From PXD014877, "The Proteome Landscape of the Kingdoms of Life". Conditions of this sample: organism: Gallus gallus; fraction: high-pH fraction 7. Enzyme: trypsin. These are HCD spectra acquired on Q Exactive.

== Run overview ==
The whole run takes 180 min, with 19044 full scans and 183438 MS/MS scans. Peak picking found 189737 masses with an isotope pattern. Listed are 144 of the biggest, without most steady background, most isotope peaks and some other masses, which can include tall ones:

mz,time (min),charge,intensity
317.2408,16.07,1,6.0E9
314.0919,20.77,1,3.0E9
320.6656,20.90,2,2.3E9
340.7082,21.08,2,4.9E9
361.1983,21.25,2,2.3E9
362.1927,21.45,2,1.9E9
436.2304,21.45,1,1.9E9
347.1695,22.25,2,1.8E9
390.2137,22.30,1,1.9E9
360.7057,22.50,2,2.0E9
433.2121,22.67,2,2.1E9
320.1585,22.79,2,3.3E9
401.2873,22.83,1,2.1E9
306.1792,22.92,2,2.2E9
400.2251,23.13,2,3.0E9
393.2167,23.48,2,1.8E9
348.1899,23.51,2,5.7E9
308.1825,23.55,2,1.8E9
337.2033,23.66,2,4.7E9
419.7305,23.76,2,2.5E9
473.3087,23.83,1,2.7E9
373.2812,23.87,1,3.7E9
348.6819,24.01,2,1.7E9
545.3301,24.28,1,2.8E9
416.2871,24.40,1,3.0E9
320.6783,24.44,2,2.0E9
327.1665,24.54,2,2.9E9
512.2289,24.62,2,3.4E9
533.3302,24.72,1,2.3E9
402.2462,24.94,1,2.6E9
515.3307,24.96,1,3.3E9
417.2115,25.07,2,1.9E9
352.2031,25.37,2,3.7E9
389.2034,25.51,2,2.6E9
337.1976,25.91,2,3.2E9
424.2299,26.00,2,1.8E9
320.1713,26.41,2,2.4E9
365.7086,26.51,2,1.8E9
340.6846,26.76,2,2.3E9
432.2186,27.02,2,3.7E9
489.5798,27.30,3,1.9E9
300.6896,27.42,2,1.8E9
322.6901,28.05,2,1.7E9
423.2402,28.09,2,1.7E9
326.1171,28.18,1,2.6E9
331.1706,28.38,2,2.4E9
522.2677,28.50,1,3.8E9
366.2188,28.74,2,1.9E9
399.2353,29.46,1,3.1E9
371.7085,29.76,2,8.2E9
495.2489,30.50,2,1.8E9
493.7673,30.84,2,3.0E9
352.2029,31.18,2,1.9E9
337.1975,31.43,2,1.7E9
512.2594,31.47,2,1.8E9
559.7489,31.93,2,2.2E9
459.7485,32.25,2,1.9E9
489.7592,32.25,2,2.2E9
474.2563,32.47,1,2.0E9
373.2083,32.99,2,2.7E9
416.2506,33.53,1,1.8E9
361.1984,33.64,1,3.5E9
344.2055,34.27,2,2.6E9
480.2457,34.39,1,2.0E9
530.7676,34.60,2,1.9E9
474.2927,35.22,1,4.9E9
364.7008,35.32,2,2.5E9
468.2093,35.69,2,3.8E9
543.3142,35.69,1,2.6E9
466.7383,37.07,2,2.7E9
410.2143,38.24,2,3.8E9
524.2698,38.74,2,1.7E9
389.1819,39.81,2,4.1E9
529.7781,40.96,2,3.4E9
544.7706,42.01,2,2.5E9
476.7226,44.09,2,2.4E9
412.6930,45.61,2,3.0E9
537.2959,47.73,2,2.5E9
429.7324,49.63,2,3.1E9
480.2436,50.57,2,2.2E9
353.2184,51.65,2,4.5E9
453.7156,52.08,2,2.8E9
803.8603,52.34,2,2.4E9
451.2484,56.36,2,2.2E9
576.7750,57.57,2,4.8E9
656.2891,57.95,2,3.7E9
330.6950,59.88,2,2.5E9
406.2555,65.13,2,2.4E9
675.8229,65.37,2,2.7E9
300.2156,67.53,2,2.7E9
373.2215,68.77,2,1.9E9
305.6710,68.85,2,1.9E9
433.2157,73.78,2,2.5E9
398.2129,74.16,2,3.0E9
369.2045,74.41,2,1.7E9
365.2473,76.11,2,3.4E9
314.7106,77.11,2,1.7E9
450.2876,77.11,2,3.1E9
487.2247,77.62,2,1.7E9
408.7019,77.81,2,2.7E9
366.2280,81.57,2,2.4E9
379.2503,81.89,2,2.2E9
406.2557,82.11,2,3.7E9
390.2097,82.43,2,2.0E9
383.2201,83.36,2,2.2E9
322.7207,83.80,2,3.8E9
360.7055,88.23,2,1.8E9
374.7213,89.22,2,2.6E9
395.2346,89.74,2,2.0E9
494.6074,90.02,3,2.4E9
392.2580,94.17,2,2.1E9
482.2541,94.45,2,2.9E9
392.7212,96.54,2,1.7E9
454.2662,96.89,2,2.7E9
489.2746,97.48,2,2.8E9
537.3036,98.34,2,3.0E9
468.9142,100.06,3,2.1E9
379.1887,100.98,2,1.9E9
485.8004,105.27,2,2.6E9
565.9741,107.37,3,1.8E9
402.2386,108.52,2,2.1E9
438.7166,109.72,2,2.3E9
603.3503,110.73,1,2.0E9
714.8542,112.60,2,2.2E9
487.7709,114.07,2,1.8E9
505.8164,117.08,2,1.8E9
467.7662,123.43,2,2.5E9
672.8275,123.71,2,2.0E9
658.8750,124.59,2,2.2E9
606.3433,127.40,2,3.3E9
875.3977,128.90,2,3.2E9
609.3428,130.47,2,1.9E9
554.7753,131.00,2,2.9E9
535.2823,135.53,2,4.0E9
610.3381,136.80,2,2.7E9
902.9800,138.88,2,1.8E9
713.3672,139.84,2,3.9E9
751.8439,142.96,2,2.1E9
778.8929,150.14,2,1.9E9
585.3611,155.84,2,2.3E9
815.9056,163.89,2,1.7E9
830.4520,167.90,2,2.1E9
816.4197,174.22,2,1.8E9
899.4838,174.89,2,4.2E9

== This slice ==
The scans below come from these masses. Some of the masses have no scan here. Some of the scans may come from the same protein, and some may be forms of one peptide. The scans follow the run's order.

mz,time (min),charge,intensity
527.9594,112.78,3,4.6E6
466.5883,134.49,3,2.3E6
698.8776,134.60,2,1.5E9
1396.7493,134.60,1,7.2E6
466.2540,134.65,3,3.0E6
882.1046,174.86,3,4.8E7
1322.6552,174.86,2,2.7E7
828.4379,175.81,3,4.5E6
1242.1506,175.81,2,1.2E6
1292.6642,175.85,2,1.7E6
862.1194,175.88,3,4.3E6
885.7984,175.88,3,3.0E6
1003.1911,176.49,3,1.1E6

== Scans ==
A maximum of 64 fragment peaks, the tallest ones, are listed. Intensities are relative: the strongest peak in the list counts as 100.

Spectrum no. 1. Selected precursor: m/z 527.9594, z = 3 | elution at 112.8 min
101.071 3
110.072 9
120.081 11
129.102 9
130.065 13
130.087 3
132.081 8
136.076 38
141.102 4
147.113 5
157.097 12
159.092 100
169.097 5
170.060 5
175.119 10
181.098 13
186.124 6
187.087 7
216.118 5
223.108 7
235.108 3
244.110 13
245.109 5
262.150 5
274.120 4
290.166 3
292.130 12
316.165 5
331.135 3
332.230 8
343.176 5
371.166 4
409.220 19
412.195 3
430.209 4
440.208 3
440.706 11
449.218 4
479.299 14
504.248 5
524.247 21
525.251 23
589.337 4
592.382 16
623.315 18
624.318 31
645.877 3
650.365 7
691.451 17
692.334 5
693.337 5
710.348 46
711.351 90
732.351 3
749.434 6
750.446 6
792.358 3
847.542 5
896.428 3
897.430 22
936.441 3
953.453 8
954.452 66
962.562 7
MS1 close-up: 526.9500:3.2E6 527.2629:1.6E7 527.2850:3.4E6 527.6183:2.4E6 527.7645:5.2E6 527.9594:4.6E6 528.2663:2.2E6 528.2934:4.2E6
ID: YQLSQDGVVLFK[+57.0215]K (90%)
From: Protein disulfide-isomerase (P4HB, P09102)
Peak annotations:
101.071 3 imm Q
110.072 9 none
120.081 11 imm F
129.102 9 y1-H2O
130.065 13 none
130.087 3 y1-NH3
132.081 8 none
136.076 38 imm Y
141.102 4 none
147.113 5 y1
157.097 12 none
159.092 100 none
169.097 5 none
170.060 5 none
175.119 10 none
181.098 13 none
186.124 6 none
187.087 7 none
216.118 5 none
223.108 7 none
235.108 3 none
244.110 13 none
245.109 5 none
262.150 5 none
274.120 4 b2-H2O
290.166 3 none
292.130 12 b2
316.165 5 none
331.135 3 none
332.230 8 y2
343.176 5 none
371.166 4 none
409.220 19 none
412.195 3 none
430.209 4 none
440.208 3 none
440.706 11 none
449.218 4 none
479.299 14 y3
504.248 5 none
524.247 21 none
525.251 23 none
589.337 4 y10 2+
592.382 16 y4
623.315 18 none
624.318 31 none
645.877 3 y11 2+
650.365 7 none
691.451 17 y5
692.334 5 none
693.337 5 none
710.348 46 none
711.351 90 none
732.351 3 none
749.434 6 none
750.446 6 none
792.358 3 b7
847.542 5 y7
896.428 3 none
897.430 22 none
936.441 3 none
953.453 8 none
954.452 66 none
962.562 7 y8

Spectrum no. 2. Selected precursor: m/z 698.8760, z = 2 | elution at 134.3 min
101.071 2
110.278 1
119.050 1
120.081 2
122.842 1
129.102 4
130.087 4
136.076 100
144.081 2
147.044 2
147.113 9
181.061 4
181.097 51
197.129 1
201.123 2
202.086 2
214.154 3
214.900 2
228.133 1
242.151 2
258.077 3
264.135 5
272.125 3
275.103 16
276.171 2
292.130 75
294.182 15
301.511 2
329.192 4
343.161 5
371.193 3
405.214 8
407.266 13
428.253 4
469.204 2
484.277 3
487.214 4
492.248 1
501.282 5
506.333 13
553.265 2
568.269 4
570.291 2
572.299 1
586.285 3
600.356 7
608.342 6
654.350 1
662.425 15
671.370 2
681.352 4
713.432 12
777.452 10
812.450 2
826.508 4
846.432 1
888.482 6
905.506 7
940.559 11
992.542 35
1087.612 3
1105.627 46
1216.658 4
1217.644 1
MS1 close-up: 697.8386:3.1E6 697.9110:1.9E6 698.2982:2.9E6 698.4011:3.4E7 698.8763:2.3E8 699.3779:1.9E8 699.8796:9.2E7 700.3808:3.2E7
Compared with scan 1, the neutral mass is about 185.12 Da lighter. Recurring here: scan 1's b2 and y1. Shifted by that mass: scan 1's y3 to 294.182 (y2 here), y4 to 407.266 (y3 here), y5 to 506.333 (y4 here), y7 to 662.425 (y6 here), y8 to 777.452 (y7 here).
ID: YQLSQDGVVLFK (99%)
From: Protein disulfide-isomerase (P4HB, P09102)
Peak annotations:
101.071 2 imm Q
110.278 1 none
119.050 1 none
120.081 2 imm F
122.842 1 none
129.102 4 y1-H2O
130.087 4 y1-NH3
136.076 100 imm Y
144.081 2 none
147.044 2 none
147.113 9 y1
181.061 4 none
181.097 51 none
197.129 1 none
201.123 2 int. LS
202.086 2 none
214.154 3 int. QL-CO
214.900 2 none
228.133 1 none
242.151 2 int. QL
258.077 3 none
264.135 5 a2
272.125 3 int. DGV
275.103 16 b2-NH3
276.171 2 y2-H2O
292.130 75 b2
294.182 15 y2
301.511 2 none
329.192 4 none
343.161 5 none
371.193 3 int. DGVV
405.214 8 b3
407.266 13 y3
428.253 4 none
469.204 2 none
484.277 3 none
487.214 4 none
492.248 1 b4
501.282 5 none
506.333 13 y4
553.265 2 none
568.269 4 none
570.291 2 none
572.299 1 none
586.285 3 none
600.356 7 none
608.342 6 y11-H2O 2+
654.350 1 none
662.425 15 y6
671.370 2 none
681.352 4 none
713.432 12 none
777.452 10 y7
812.450 2 none
826.508 4 none
846.432 1 none
888.482 6 y8-NH3
905.506 7 y8
940.559 11 none
992.542 35 y9
1087.612 3 y10-H2O
1105.627 46 y10
1216.658 4 y11-NH3
1217.644 1 none

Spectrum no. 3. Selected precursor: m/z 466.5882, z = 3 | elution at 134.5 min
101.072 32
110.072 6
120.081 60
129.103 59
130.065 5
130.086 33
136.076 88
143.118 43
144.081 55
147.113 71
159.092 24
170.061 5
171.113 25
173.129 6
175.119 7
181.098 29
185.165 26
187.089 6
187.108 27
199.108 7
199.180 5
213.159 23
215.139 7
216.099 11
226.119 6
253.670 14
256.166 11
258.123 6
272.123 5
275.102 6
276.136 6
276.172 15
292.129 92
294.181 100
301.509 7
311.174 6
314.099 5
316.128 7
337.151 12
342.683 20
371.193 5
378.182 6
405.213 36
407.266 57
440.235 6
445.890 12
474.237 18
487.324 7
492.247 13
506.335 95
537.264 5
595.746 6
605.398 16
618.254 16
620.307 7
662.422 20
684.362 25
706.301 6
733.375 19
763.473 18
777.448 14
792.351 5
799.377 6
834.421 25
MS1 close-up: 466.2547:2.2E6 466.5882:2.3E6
ID: YQLSQDGVVLFK isolated at M+1 (99%)
From: Protein disulfide-isomerase (P4HB, P09102)
Peak annotations:
101.072 32 imm Q
110.072 6 none
120.081 60 imm F
129.103 59 y1-H2O
130.065 5 none
130.086 33 y1-NH3
136.076 88 imm Y
143.118 43 none
144.081 55 none
147.113 71 y1
159.092 24 none
170.061 5 none
171.113 25 none
173.129 6 none
175.119 7 none
181.098 29 none
185.165 26 int. VL-CO
187.089 6 none
187.108 27 none
199.108 7 none
199.180 5 none
213.159 23 int. VL
215.139 7 none
216.099 11 int. SQ
226.119 6 none
253.670 14 y4 2+
256.166 11 int. GVV
258.123 6 none
272.123 5 int. DGV
275.102 6 b2-NH3
276.136 6 none
276.172 15 y2-H2O
292.129 92 b2
294.181 100 y2
301.509 7 none
311.174 6 none
314.099 5 none
316.128 7 none
337.151 12 none
342.683 20 none
371.193 5 int. DGVV
378.182 6 none
405.213 36 b3
407.266 57 y3
440.235 6 none
445.890 12 none
474.237 18 b4-H2O
487.324 7 none
492.247 13 b4
506.335 95 y4
537.264 5 none
595.746 6 none
605.398 16 y5
618.254 16 none
620.307 7 b5
662.422 20 y6
684.362 25 none
706.301 6 none
733.375 19 none
763.473 18 none
777.448 14 y7
792.351 5 b7
799.377 6 none
834.421 25 none

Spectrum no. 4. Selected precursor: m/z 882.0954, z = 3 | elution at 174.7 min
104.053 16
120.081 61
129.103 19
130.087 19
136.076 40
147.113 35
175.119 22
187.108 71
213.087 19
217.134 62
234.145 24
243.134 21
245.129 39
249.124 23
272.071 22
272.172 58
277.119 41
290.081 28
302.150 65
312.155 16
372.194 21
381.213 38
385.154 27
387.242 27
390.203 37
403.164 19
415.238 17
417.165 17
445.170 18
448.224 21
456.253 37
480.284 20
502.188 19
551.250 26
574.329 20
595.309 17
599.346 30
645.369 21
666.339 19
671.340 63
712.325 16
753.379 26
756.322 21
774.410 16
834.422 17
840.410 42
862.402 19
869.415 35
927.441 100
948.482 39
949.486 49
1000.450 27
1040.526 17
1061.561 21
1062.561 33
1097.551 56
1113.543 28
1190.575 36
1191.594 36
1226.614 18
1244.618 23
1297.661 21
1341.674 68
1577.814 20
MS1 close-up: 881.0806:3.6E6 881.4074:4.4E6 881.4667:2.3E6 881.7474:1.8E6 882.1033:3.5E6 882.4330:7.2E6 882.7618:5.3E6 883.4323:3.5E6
ID: EFLLAAESVDDIPFGISSSADVFSK (90%)
From: Protein disulfide-isomerase (P4HB, P09102)
Peak annotations:
104.053 16 none
120.081 61 imm F
129.103 19 y1-H2O
130.087 19 y1-NH3
136.076 40 none
147.113 35 y1
175.119 22 none
187.108 71 int. SV
213.087 19 none
217.134 62 int. PF-CO
234.145 24 y2
243.134 21 none
245.129 39 int. PF
249.124 23 a2
272.071 22 none
272.172 58 none
277.119 41 b2
290.081 28 none
302.150 65 int. PFG
312.155 16 none
372.194 21 b3-H2O
381.213 38 y3
385.154 27 none
387.242 27 none
390.203 37 b3
403.164 19 none
415.238 17 int. IPFG
417.165 17 int. SVDD
445.170 18 none
448.224 21 none
456.253 37 none
480.284 20 y4
502.188 19 none
551.250 26 none
574.329 20 b5
595.309 17 y5
599.346 30 none
645.369 21 b6
666.339 19 none
671.340 63 y13 2+
712.325 16 none
753.379 26 y7
756.322 21 none
774.410 16 b7
834.422 17 none
840.410 42 y8
862.402 19 none
869.415 35 none
927.441 100 y9
948.482 39 none
949.486 49 none
1000.450 27 none
1040.526 17 y10
1061.561 21 none
1062.561 33 none
1097.551 56 y11
1113.543 28 none
1190.575 36 none
1191.594 36 none
1226.614 18 y12-H2O
1244.618 23 y12
1297.661 21 none
1341.674 68 y13
1577.814 20 none

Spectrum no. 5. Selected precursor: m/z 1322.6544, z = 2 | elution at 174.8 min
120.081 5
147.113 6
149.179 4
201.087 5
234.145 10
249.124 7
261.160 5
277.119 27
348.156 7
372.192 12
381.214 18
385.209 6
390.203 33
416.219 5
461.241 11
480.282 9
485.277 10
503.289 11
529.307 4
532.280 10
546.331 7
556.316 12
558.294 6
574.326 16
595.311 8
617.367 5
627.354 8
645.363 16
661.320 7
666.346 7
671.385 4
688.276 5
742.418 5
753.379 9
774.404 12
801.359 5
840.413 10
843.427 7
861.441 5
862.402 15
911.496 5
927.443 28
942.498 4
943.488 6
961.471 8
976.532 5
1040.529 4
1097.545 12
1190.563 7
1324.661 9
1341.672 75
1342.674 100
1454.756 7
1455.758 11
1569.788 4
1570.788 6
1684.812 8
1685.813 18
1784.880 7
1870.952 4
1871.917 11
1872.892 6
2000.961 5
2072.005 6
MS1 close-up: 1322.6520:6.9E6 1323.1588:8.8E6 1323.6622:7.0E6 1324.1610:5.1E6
The same neutral mass as scan 4, in a different charge state and at about the same time. Shared peaks include that scan's y4, y5, y7, y8, y9, y10, y11 and y13.
ID: EFLLAAESVDDIPFGISSSADVFSK (99%)
From: Protein disulfide-isomerase (P4HB, P09102)
Peak annotations:
120.081 5 imm F
147.113 6 y1
149.179 4 none
201.087 5 int. AE
234.145 10 y2
249.124 7 a2
261.160 5 int. FL
277.119 27 b2
348.156 7 none
372.192 12 b3-H2O
381.214 18 y3
385.209 6 int. LAAE
390.203 33 b3
416.219 5 none
461.241 11 none
480.282 9 y4
485.277 10 b4-H2O
503.289 11 b4
529.307 4 none
532.280 10 none
546.331 7 a5
556.316 12 b5-H2O
558.294 6 none
574.326 16 b5
595.311 8 y5
617.367 5 a6
627.354 8 b6-H2O
645.363 16 b6
661.320 7 none
666.346 7 y6
671.385 4 none
688.276 5 none
742.418 5 none
753.379 9 y7
774.404 12 b7
801.359 5 none
840.413 10 y8
843.427 7 b8-H2O
861.441 5 b8
862.402 15 none
911.496 5 none
927.443 28 y9
942.498 4 b9-H2O
943.488 6 none
961.471 8 none
976.532 5 none
1040.529 4 y10
1097.545 12 y11
1190.563 7 b11
1324.661 9 none
1341.672 75 y13
1342.674 100 y13 M+1
1454.756 7 y14
1455.758 11 y14 M+1
1569.788 4 y15
1570.788 6 y15 M+1
1684.812 8 y16
1685.813 18 none
1784.880 7 none
1870.952 4 none
1871.917 11 none
1872.892 6 none
2000.961 5 none
2072.005 6 none

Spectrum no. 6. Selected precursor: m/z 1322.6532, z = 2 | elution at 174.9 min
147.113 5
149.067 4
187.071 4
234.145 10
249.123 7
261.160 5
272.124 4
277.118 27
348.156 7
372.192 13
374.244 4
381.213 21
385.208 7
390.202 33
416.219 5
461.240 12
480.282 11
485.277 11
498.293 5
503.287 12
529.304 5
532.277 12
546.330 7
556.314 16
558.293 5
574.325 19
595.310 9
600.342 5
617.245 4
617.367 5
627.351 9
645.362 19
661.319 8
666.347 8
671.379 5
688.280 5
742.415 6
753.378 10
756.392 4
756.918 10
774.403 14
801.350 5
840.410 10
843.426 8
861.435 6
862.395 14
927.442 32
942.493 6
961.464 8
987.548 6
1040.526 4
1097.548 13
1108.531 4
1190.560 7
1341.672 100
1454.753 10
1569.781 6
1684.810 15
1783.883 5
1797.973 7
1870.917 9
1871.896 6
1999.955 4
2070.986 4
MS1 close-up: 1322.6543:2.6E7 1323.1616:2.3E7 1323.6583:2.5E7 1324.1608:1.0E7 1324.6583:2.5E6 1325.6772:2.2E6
The same precursor as scan 5 and at about the same time. The peaks in common include that scan's y8, y9, y10, y11, y13, y14, y15 and y16.
ID: EFLLAAESVDDIPFGISSSADVFSK (99%)
From: Protein disulfide-isomerase (P4HB, P09102)
Peak annotations:
147.113 5 y1
149.067 4 none
187.071 4 int. AD
234.145 10 y2
249.123 7 a2
261.160 5 int. FL
272.124 4 int. AAE
277.118 27 b2
348.156 7 none
372.192 13 b3-H2O
374.244 4 int. FLL
381.213 21 y3
385.208 7 int. LAAE
390.202 33 b3
416.219 5 none
461.240 12 none
480.282 11 y4
485.277 11 b4-H2O
498.293 5 none
503.287 12 b4
529.304 5 none
532.277 12 none
546.330 7 a5
556.314 16 b5-H2O
558.293 5 none
574.325 19 b5
595.310 9 y5
600.342 5 none
617.245 4 none
617.367 5 a6
627.351 9 b6-H2O
645.362 19 b6
661.319 8 none
666.347 8 y6
671.379 5 none
688.280 5 none
742.415 6 none
753.378 10 y7
756.392 4 b7-H2O
756.918 10 none
774.403 14 b7
801.350 5 none
840.410 10 y8
843.426 8 b8-H2O
861.435 6 b8
862.395 14 none
927.442 32 y9
942.493 6 b9-H2O
961.464 8 none
987.548 6 none
1040.526 4 y10
1097.548 13 y11
1108.531 4 none
1190.560 7 b11
1341.672 100 y13
1454.753 10 y14
1569.781 6 y15
1684.810 15 y16
1783.883 5 y17
1797.973 7 none
1870.917 9 y18
1871.896 6 none
1999.955 4 y19
2070.986 4 y20

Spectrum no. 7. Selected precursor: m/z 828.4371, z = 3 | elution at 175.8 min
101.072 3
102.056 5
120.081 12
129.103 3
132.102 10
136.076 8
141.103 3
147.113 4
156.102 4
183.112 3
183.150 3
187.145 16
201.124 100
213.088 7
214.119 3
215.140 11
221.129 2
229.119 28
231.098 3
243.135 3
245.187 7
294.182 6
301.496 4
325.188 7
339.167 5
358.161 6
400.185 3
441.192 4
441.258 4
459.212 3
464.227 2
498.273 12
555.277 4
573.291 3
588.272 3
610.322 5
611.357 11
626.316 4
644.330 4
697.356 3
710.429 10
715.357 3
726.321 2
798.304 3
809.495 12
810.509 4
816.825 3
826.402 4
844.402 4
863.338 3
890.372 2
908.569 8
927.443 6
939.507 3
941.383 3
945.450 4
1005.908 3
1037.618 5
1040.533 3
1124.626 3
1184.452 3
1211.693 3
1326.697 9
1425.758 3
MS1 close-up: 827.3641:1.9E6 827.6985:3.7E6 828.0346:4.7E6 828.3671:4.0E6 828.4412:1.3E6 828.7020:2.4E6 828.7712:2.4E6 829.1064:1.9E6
ID: TLTDAAAAETLVDSSEVVVIGFFK (99%)
From: Protein disulfide-isomerase (P4HB, P09102)
Peak annotations:
101.072 3 none
102.056 5 imm E
120.081 12 imm F
129.103 3 y1-H2O
132.102 10 none
136.076 8 none
141.103 3 none
147.113 4 y1
156.102 4 none
183.112 3 none
183.150 3 none
187.145 16 a2
201.124 100 none
213.088 7 none
214.119 3 int. AAA
215.140 11 b2
221.129 2 y3 2+
229.119 28 none
231.098 3 none
243.135 3 none
245.187 7 none
294.182 6 y2
301.496 4 none
325.188 7 none
339.167 5 none
358.161 6 none
400.185 3 none
441.192 4 none
441.258 4 y3
459.212 3 none
464.227 2 none
498.273 12 y4
555.277 4 b6-H2O
573.291 3 b6
588.272 3 none
610.322 5 none
611.357 11 y5
626.316 4 b7-H2O
644.330 4 b7
697.356 3 b8-H2O
710.429 10 y6
715.357 3 b8
726.321 2 none
798.304 3 none
809.495 12 y7
810.509 4 none
816.825 3 none
826.402 4 b9-H2O
844.402 4 b9
863.338 3 none
890.372 2 none
908.569 8 y8
927.443 6 b10-H2O
939.507 3 none
941.383 3 none
945.450 4 b10
1005.908 3 none
1037.618 5 y9
1040.533 3 b11-H2O
1124.626 3 y10
1184.452 3 none
1211.693 3 none
1326.697 9 y12
1425.758 3 y13

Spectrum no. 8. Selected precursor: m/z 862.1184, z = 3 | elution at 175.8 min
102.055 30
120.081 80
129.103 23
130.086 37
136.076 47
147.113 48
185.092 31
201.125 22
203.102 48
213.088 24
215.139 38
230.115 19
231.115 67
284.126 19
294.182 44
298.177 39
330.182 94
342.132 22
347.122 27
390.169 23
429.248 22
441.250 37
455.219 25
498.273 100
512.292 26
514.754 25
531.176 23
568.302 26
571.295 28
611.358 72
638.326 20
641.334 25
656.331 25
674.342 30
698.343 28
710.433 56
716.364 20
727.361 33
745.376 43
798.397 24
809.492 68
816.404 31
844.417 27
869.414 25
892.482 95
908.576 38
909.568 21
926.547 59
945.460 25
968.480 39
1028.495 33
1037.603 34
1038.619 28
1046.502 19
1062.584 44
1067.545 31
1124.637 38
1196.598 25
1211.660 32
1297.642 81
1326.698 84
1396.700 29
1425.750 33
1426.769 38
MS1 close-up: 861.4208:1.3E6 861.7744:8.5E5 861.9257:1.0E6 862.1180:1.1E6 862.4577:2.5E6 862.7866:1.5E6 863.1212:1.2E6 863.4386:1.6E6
Against scan 7, this peptide measures about 101.04 Da heavier. The peaks in common include scan 7's y5, y6, y7, y8, y9, y10, y12 and y13. Shifted by that mass: that scan's b6 to 674.342 (b7 here), b7 to 745.376 (b8 here), b8 to 816.404 (b9 here), b9 to 945.460 (b10 here), b10 to 1046.502 (b11 here).
ID: TTLTDAAAAETLVDSSEVVVIGFFK (99%)
From: Protein disulfide-isomerase (P4HB, P09102)
Peak annotations:
102.055 30 imm E
120.081 80 imm F
129.103 23 y1-H2O
130.086 37 y1-NH3
136.076 47 none
147.113 48 y1
185.092 31 b2-H2O
201.125 22 none
203.102 48 b2
213.088 24 none
215.139 38 int. TL
230.115 19 none
231.115 67 none
284.126 19 none
294.182 44 y2
298.177 39 b3-H2O
330.182 94 none
342.132 22 none
347.122 27 none
390.169 23 none
429.248 22 none
441.250 37 y3
455.219 25 none
498.273 100 y4
512.292 26 none
514.754 25 none
531.176 23 none
568.302 26 none
571.295 28 none
611.358 72 y5
638.326 20 none
641.334 25 none
656.331 25 b7-H2O
674.342 30 b7
698.343 28 none
710.433 56 y6
716.364 20 none
727.361 33 b8-H2O
745.376 43 b8
798.397 24 b9-H2O
809.492 68 y7
816.404 31 b9
844.417 27 none
869.414 25 none
892.482 95 none
908.576 38 y8
909.568 21 none
926.547 59 none
945.460 25 b10
968.480 39 none
1028.495 33 b11-H2O
1037.603 34 y9
1038.619 28 none
1046.502 19 b11
1062.584 44 none
1067.545 31 none
1124.637 38 y10
1196.598 25 none
1211.660 32 y11
1297.642 81 none
1326.698 84 y12
1396.700 29 none
1425.750 33 y13
1426.769 38 none

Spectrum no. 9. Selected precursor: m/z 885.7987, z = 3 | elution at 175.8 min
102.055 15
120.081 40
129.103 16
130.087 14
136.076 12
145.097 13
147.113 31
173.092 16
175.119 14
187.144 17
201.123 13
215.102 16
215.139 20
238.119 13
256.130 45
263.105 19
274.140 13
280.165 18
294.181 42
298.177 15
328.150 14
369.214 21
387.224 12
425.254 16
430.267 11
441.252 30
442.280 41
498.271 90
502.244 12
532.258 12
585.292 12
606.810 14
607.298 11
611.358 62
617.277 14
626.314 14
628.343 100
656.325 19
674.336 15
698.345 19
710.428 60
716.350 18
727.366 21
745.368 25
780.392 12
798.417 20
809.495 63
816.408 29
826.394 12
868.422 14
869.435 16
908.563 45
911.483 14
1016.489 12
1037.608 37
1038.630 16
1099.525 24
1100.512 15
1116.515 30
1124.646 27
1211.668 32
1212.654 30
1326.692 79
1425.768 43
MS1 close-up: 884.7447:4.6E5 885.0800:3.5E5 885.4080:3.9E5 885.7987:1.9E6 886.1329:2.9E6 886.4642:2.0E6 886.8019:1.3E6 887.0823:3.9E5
Relative to scan 8, the neutral mass is about 71.04 Da heavier. The two peak together, so the shorter may have broken off the longer in the ion source. Shared peaks include that scan's y6, y7, y8, y9, y10, y11, y12 and y13. Moved by the same mass: scan 8's b2 to 274.140 (b3 here), b7 to 745.368 (b8 here), b8 to 816.408 (b9 here), b10 to 1016.489 (b11 here).
ID: ATTLTDAAAAETLVDSSEVVVIGFFK (99%)
From: Protein disulfide-isomerase (P4HB, P09102)
Peak annotations:
102.055 15 imm E
120.081 40 imm F
129.103 16 y1-H2O
130.087 14 y1-NH3
136.076 12 none
145.097 13 a2
147.113 31 y1
173.092 16 b2
175.119 14 none
187.144 17 int. TL-CO
201.123 13 none
215.102 16 int. VD
215.139 20 int. TL
238.119 13 none
256.130 45 b3-H2O
263.105 19 none
274.140 13 b3
280.165 18 none
294.181 42 y2
298.177 15 none
328.150 14 none
369.214 21 b4-H2O
387.224 12 b4
425.254 16 none
430.267 11 none
441.252 30 y3
442.280 41 none
498.271 90 y4
502.244 12 none
532.258 12 none
585.292 12 b6-H2O
606.810 14 none
607.298 11 none
611.358 62 y5
617.277 14 none
626.314 14 none
628.343 100 none
656.325 19 b7-H2O
674.336 15 b7
698.345 19 none
710.428 60 y6
716.350 18 none
727.366 21 b8-H2O
745.368 25 b8
780.392 12 none
798.417 20 none
809.495 63 y7
816.408 29 b9
826.394 12 none
868.422 14 none
869.435 16 b10-H2O
908.563 45 y8
911.483 14 y17-H2O 2+
1016.489 12 b11
1037.608 37 y9
1038.630 16 none
1099.525 24 b12-H2O
1100.512 15 none
1116.515 30 none
1124.646 27 y10
1211.668 32 y11
1212.654 30 none
1326.692 79 y12
1425.768 43 y13

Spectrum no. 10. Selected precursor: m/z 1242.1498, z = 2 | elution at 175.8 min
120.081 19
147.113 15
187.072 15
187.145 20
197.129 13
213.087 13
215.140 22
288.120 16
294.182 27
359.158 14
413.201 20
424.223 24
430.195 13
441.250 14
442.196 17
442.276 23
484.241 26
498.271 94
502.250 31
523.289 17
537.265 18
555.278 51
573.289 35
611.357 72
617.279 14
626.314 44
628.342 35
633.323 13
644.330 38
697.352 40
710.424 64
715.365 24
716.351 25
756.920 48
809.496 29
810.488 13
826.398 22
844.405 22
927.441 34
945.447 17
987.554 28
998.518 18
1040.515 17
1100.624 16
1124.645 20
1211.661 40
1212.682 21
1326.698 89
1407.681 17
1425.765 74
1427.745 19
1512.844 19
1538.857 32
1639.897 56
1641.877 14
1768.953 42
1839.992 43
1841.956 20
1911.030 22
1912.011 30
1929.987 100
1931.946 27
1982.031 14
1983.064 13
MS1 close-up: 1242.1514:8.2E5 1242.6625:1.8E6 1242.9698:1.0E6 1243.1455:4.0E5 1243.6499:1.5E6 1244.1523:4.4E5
The same neutral mass as scan 7, at another charge and at about the same time. The peaks in common include scan 7's y3, y4, y5, y6, y7, y10, y12 and y13.
ID: TLTDAAAAETLVDSSEVVVIGFFK (99%)
From: Protein disulfide-isomerase (P4HB, P09102)
Peak annotations:
120.081 19 imm F
147.113 15 y1
187.072 15 int. DA
187.145 20 a2
197.129 13 b2-H2O
213.087 13 none
215.140 22 b2
288.120 16 int. TDA
294.182 27 y2
359.158 14 int. TDAA
413.201 20 b4-H2O
424.223 24 y3-NH3
430.195 13 none
441.250 14 y3
442.196 17 none
442.276 23 none
484.241 26 b5-H2O
498.271 94 y4
502.250 31 b5
523.289 17 none
537.265 18 none
555.278 51 b6-H2O
573.289 35 b6
611.357 72 y5
617.279 14 none
626.314 44 b7-H2O
628.342 35 none
633.323 13 none
644.330 38 b7
697.352 40 b8-H2O
710.424 64 y6
715.365 24 b8
716.351 25 none
756.920 48 none
809.496 29 y7
810.488 13 none
826.398 22 b9-H2O
844.405 22 b9
927.441 34 b10-H2O
945.447 17 b10
987.554 28 none
998.518 18 none
1040.515 17 b11-H2O
1100.624 16 none
1124.645 20 y10
1211.661 40 y11
1212.682 21 none
1326.698 89 y12
1407.681 17 none
1425.765 74 y13
1427.745 19 none
1512.844 19 none
1538.857 32 y14
1639.897 56 y15
1641.877 14 none
1768.953 42 y16
1839.992 43 y17
1841.956 20 none
1911.030 22 y18
1912.011 30 none
1929.987 100 none
1931.946 27 none
1982.031 14 y19
1983.064 13 none

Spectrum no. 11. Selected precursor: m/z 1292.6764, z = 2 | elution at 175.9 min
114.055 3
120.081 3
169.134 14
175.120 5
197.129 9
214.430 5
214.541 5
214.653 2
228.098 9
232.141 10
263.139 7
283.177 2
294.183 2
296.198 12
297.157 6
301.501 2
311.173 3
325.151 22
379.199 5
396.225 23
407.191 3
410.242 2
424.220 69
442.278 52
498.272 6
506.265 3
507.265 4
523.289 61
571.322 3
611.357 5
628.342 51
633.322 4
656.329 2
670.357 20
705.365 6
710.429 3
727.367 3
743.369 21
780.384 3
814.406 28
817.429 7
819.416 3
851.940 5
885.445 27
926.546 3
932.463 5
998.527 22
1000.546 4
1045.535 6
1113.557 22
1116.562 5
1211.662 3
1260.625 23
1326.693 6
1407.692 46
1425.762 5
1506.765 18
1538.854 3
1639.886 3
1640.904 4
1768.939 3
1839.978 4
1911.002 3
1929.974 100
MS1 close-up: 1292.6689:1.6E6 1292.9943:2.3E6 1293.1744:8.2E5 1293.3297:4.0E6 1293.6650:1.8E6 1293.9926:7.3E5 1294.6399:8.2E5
Same neutral mass as scan 8, in a different charge state and at about the same time. Shared peaks include scan 8's y2, y4, y5, y6, y11, y12 and y13.
ID: TTLTDAAAAETLVDSSEVVVIGFFK (90%)
From: Protein disulfide-isomerase (P4HB, P09102)
Peak annotations:
114.055 3 none
120.081 3 imm F
169.134 14 none
175.120 5 none
197.129 9 none
214.430 5 none
214.541 5 none
214.653 2 none
228.098 9 none
232.141 10 none
263.139 7 none
283.177 2 none
294.183 2 y2
296.198 12 none
297.157 6 none
301.501 2 none
311.173 3 none
325.151 22 none
379.199 5 none
396.225 23 none
407.191 3 none
410.242 2 none
424.220 69 y3-NH3
442.278 52 none
498.272 6 y4
506.265 3 none
507.265 4 none
523.289 61 none
571.322 3 none
611.357 5 y5
628.342 51 none
633.322 4 none
656.329 2 b7-H2O
670.357 20 none
705.365 6 none
710.429 3 y6
727.367 3 b8-H2O
743.369 21 none
780.384 3 none
814.406 28 none
817.429 7 none
819.416 3 none
851.940 5 none
885.445 27 none
926.546 3 none
932.463 5 none
998.527 22 none
1000.546 4 none
1045.535 6 none
1113.557 22 none
1116.562 5 none
1211.662 3 y11
1260.625 23 none
1326.693 6 y12
1407.692 46 none
1425.762 5 y13
1506.765 18 none
1538.854 3 y14
1639.886 3 y15
1640.904 4 none
1768.939 3 y16
1839.978 4 y17
1911.002 3 y18
1929.974 100 none

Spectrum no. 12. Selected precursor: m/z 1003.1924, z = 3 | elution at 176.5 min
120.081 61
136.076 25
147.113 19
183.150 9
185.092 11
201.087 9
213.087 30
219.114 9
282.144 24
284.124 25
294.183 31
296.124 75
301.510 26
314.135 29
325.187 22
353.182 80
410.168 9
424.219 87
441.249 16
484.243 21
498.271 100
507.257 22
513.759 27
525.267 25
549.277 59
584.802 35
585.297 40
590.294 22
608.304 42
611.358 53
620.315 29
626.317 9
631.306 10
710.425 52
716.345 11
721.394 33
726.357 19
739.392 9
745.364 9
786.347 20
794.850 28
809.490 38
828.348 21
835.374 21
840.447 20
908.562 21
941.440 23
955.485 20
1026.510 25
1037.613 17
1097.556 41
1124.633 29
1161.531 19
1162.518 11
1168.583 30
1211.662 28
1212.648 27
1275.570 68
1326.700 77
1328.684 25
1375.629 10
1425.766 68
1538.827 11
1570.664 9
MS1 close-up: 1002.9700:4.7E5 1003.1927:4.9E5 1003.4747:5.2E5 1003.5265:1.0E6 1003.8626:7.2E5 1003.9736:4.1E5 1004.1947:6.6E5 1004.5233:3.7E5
Against scan 9, this peptide measures about 352.18 Da heavier. Shared peaks include scan 9's y6, y7, y8, y9, y10, y11, y12 and y13. Moved by the same mass: that scan's b2 to 525.267 (b6 here), b3 to 626.317 (b7 here), b4 to 739.392 (b8 here), b7 to 1026.510 (b11 here), b8 to 1097.556 (b12 here).
ID: [+26.0157]-TGPAATTLTDAAAAETLVDSSEVVVIGFFK (85%)
From: Protein disulfide-isomerase (P4HB, P09102)
Peak annotations:
120.081 61 imm F
136.076 25 none
147.113 19 y1
183.150 9 none
185.092 11 b2
201.087 9 int. AE
213.087 30 none
219.114 9 none
282.144 24 b3
284.124 25 none
294.183 31 y2
296.124 75 none
301.510 26 none
314.135 29 none
325.187 22 a4
353.182 80 b4
410.168 9 none
424.219 87 b5
441.249 16 y3
484.243 21 none
498.271 100 y4
507.257 22 b6-H2O
513.759 27 none
525.267 25 b6
549.277 59 none
584.802 35 none
585.297 40 none
590.294 22 none
608.304 42 b7-H2O
611.358 53 y5
620.315 29 none
626.317 9 b7
631.306 10 none
710.425 52 y6
716.345 11 none
721.394 33 b8-H2O
726.357 19 none
739.392 9 b8
745.364 9 none
786.347 20 none
794.850 28 none
809.490 38 y7
828.348 21 none
835.374 21 none
840.447 20 b9
908.562 21 y8
941.440 23 none
955.485 20 b10
1026.510 25 b11
1037.613 17 y9
1097.556 41 b12
1124.633 29 y10
1161.531 19 none
1162.518 11 none
1168.583 30 b13
1211.662 28 y11
1212.648 27 none
1275.570 68 none
1326.700 77 y12
1328.684 25 none
1375.629 10 none
1425.766 68 y13
1538.827 11 y14
1570.664 9 none

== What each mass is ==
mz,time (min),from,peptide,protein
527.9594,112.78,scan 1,YQLSQDGVVLFK[+57.0215]K,P4HB
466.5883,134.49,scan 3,YQLSQDGVVLFK isolated at M+1,P4HB
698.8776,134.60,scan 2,YQLSQDGVVLFK,P4HB
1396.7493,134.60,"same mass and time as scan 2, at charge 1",YQLSQDGVVLFK,P4HB
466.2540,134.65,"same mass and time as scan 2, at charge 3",YQLSQDGVVLFK,P4HB
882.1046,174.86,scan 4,EFLLAAESVDDIPFGISSSADVFSK,P4HB
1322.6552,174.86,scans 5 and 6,EFLLAAESVDDIPFGISSSADVFSK,P4HB
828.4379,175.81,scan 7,TLTDAAAAETLVDSSEVVVIGFFK,P4HB
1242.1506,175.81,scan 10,TLTDAAAAETLVDSSEVVVIGFFK,P4HB
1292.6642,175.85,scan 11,TTLTDAAAAETLVDSSEVVVIGFFK,P4HB
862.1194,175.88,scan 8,TTLTDAAAAETLVDSSEVVVIGFFK,P4HB
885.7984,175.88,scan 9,ATTLTDAAAAETLVDSSEVVVIGFFK,P4HB
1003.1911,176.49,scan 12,[+26.0157]-TGPAATTLTDAAAAETLVDSSEVVVIGFFK,P4HB

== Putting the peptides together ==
- Scans 1, 2, 3, 4, 5, 6, 7, 8, 9, 10, 11 and 12: 7 peptides of Protein disulfide-isomerase (P4HB, P09102). These scans cover residues 138-167 and 176-213 of its 515 residues.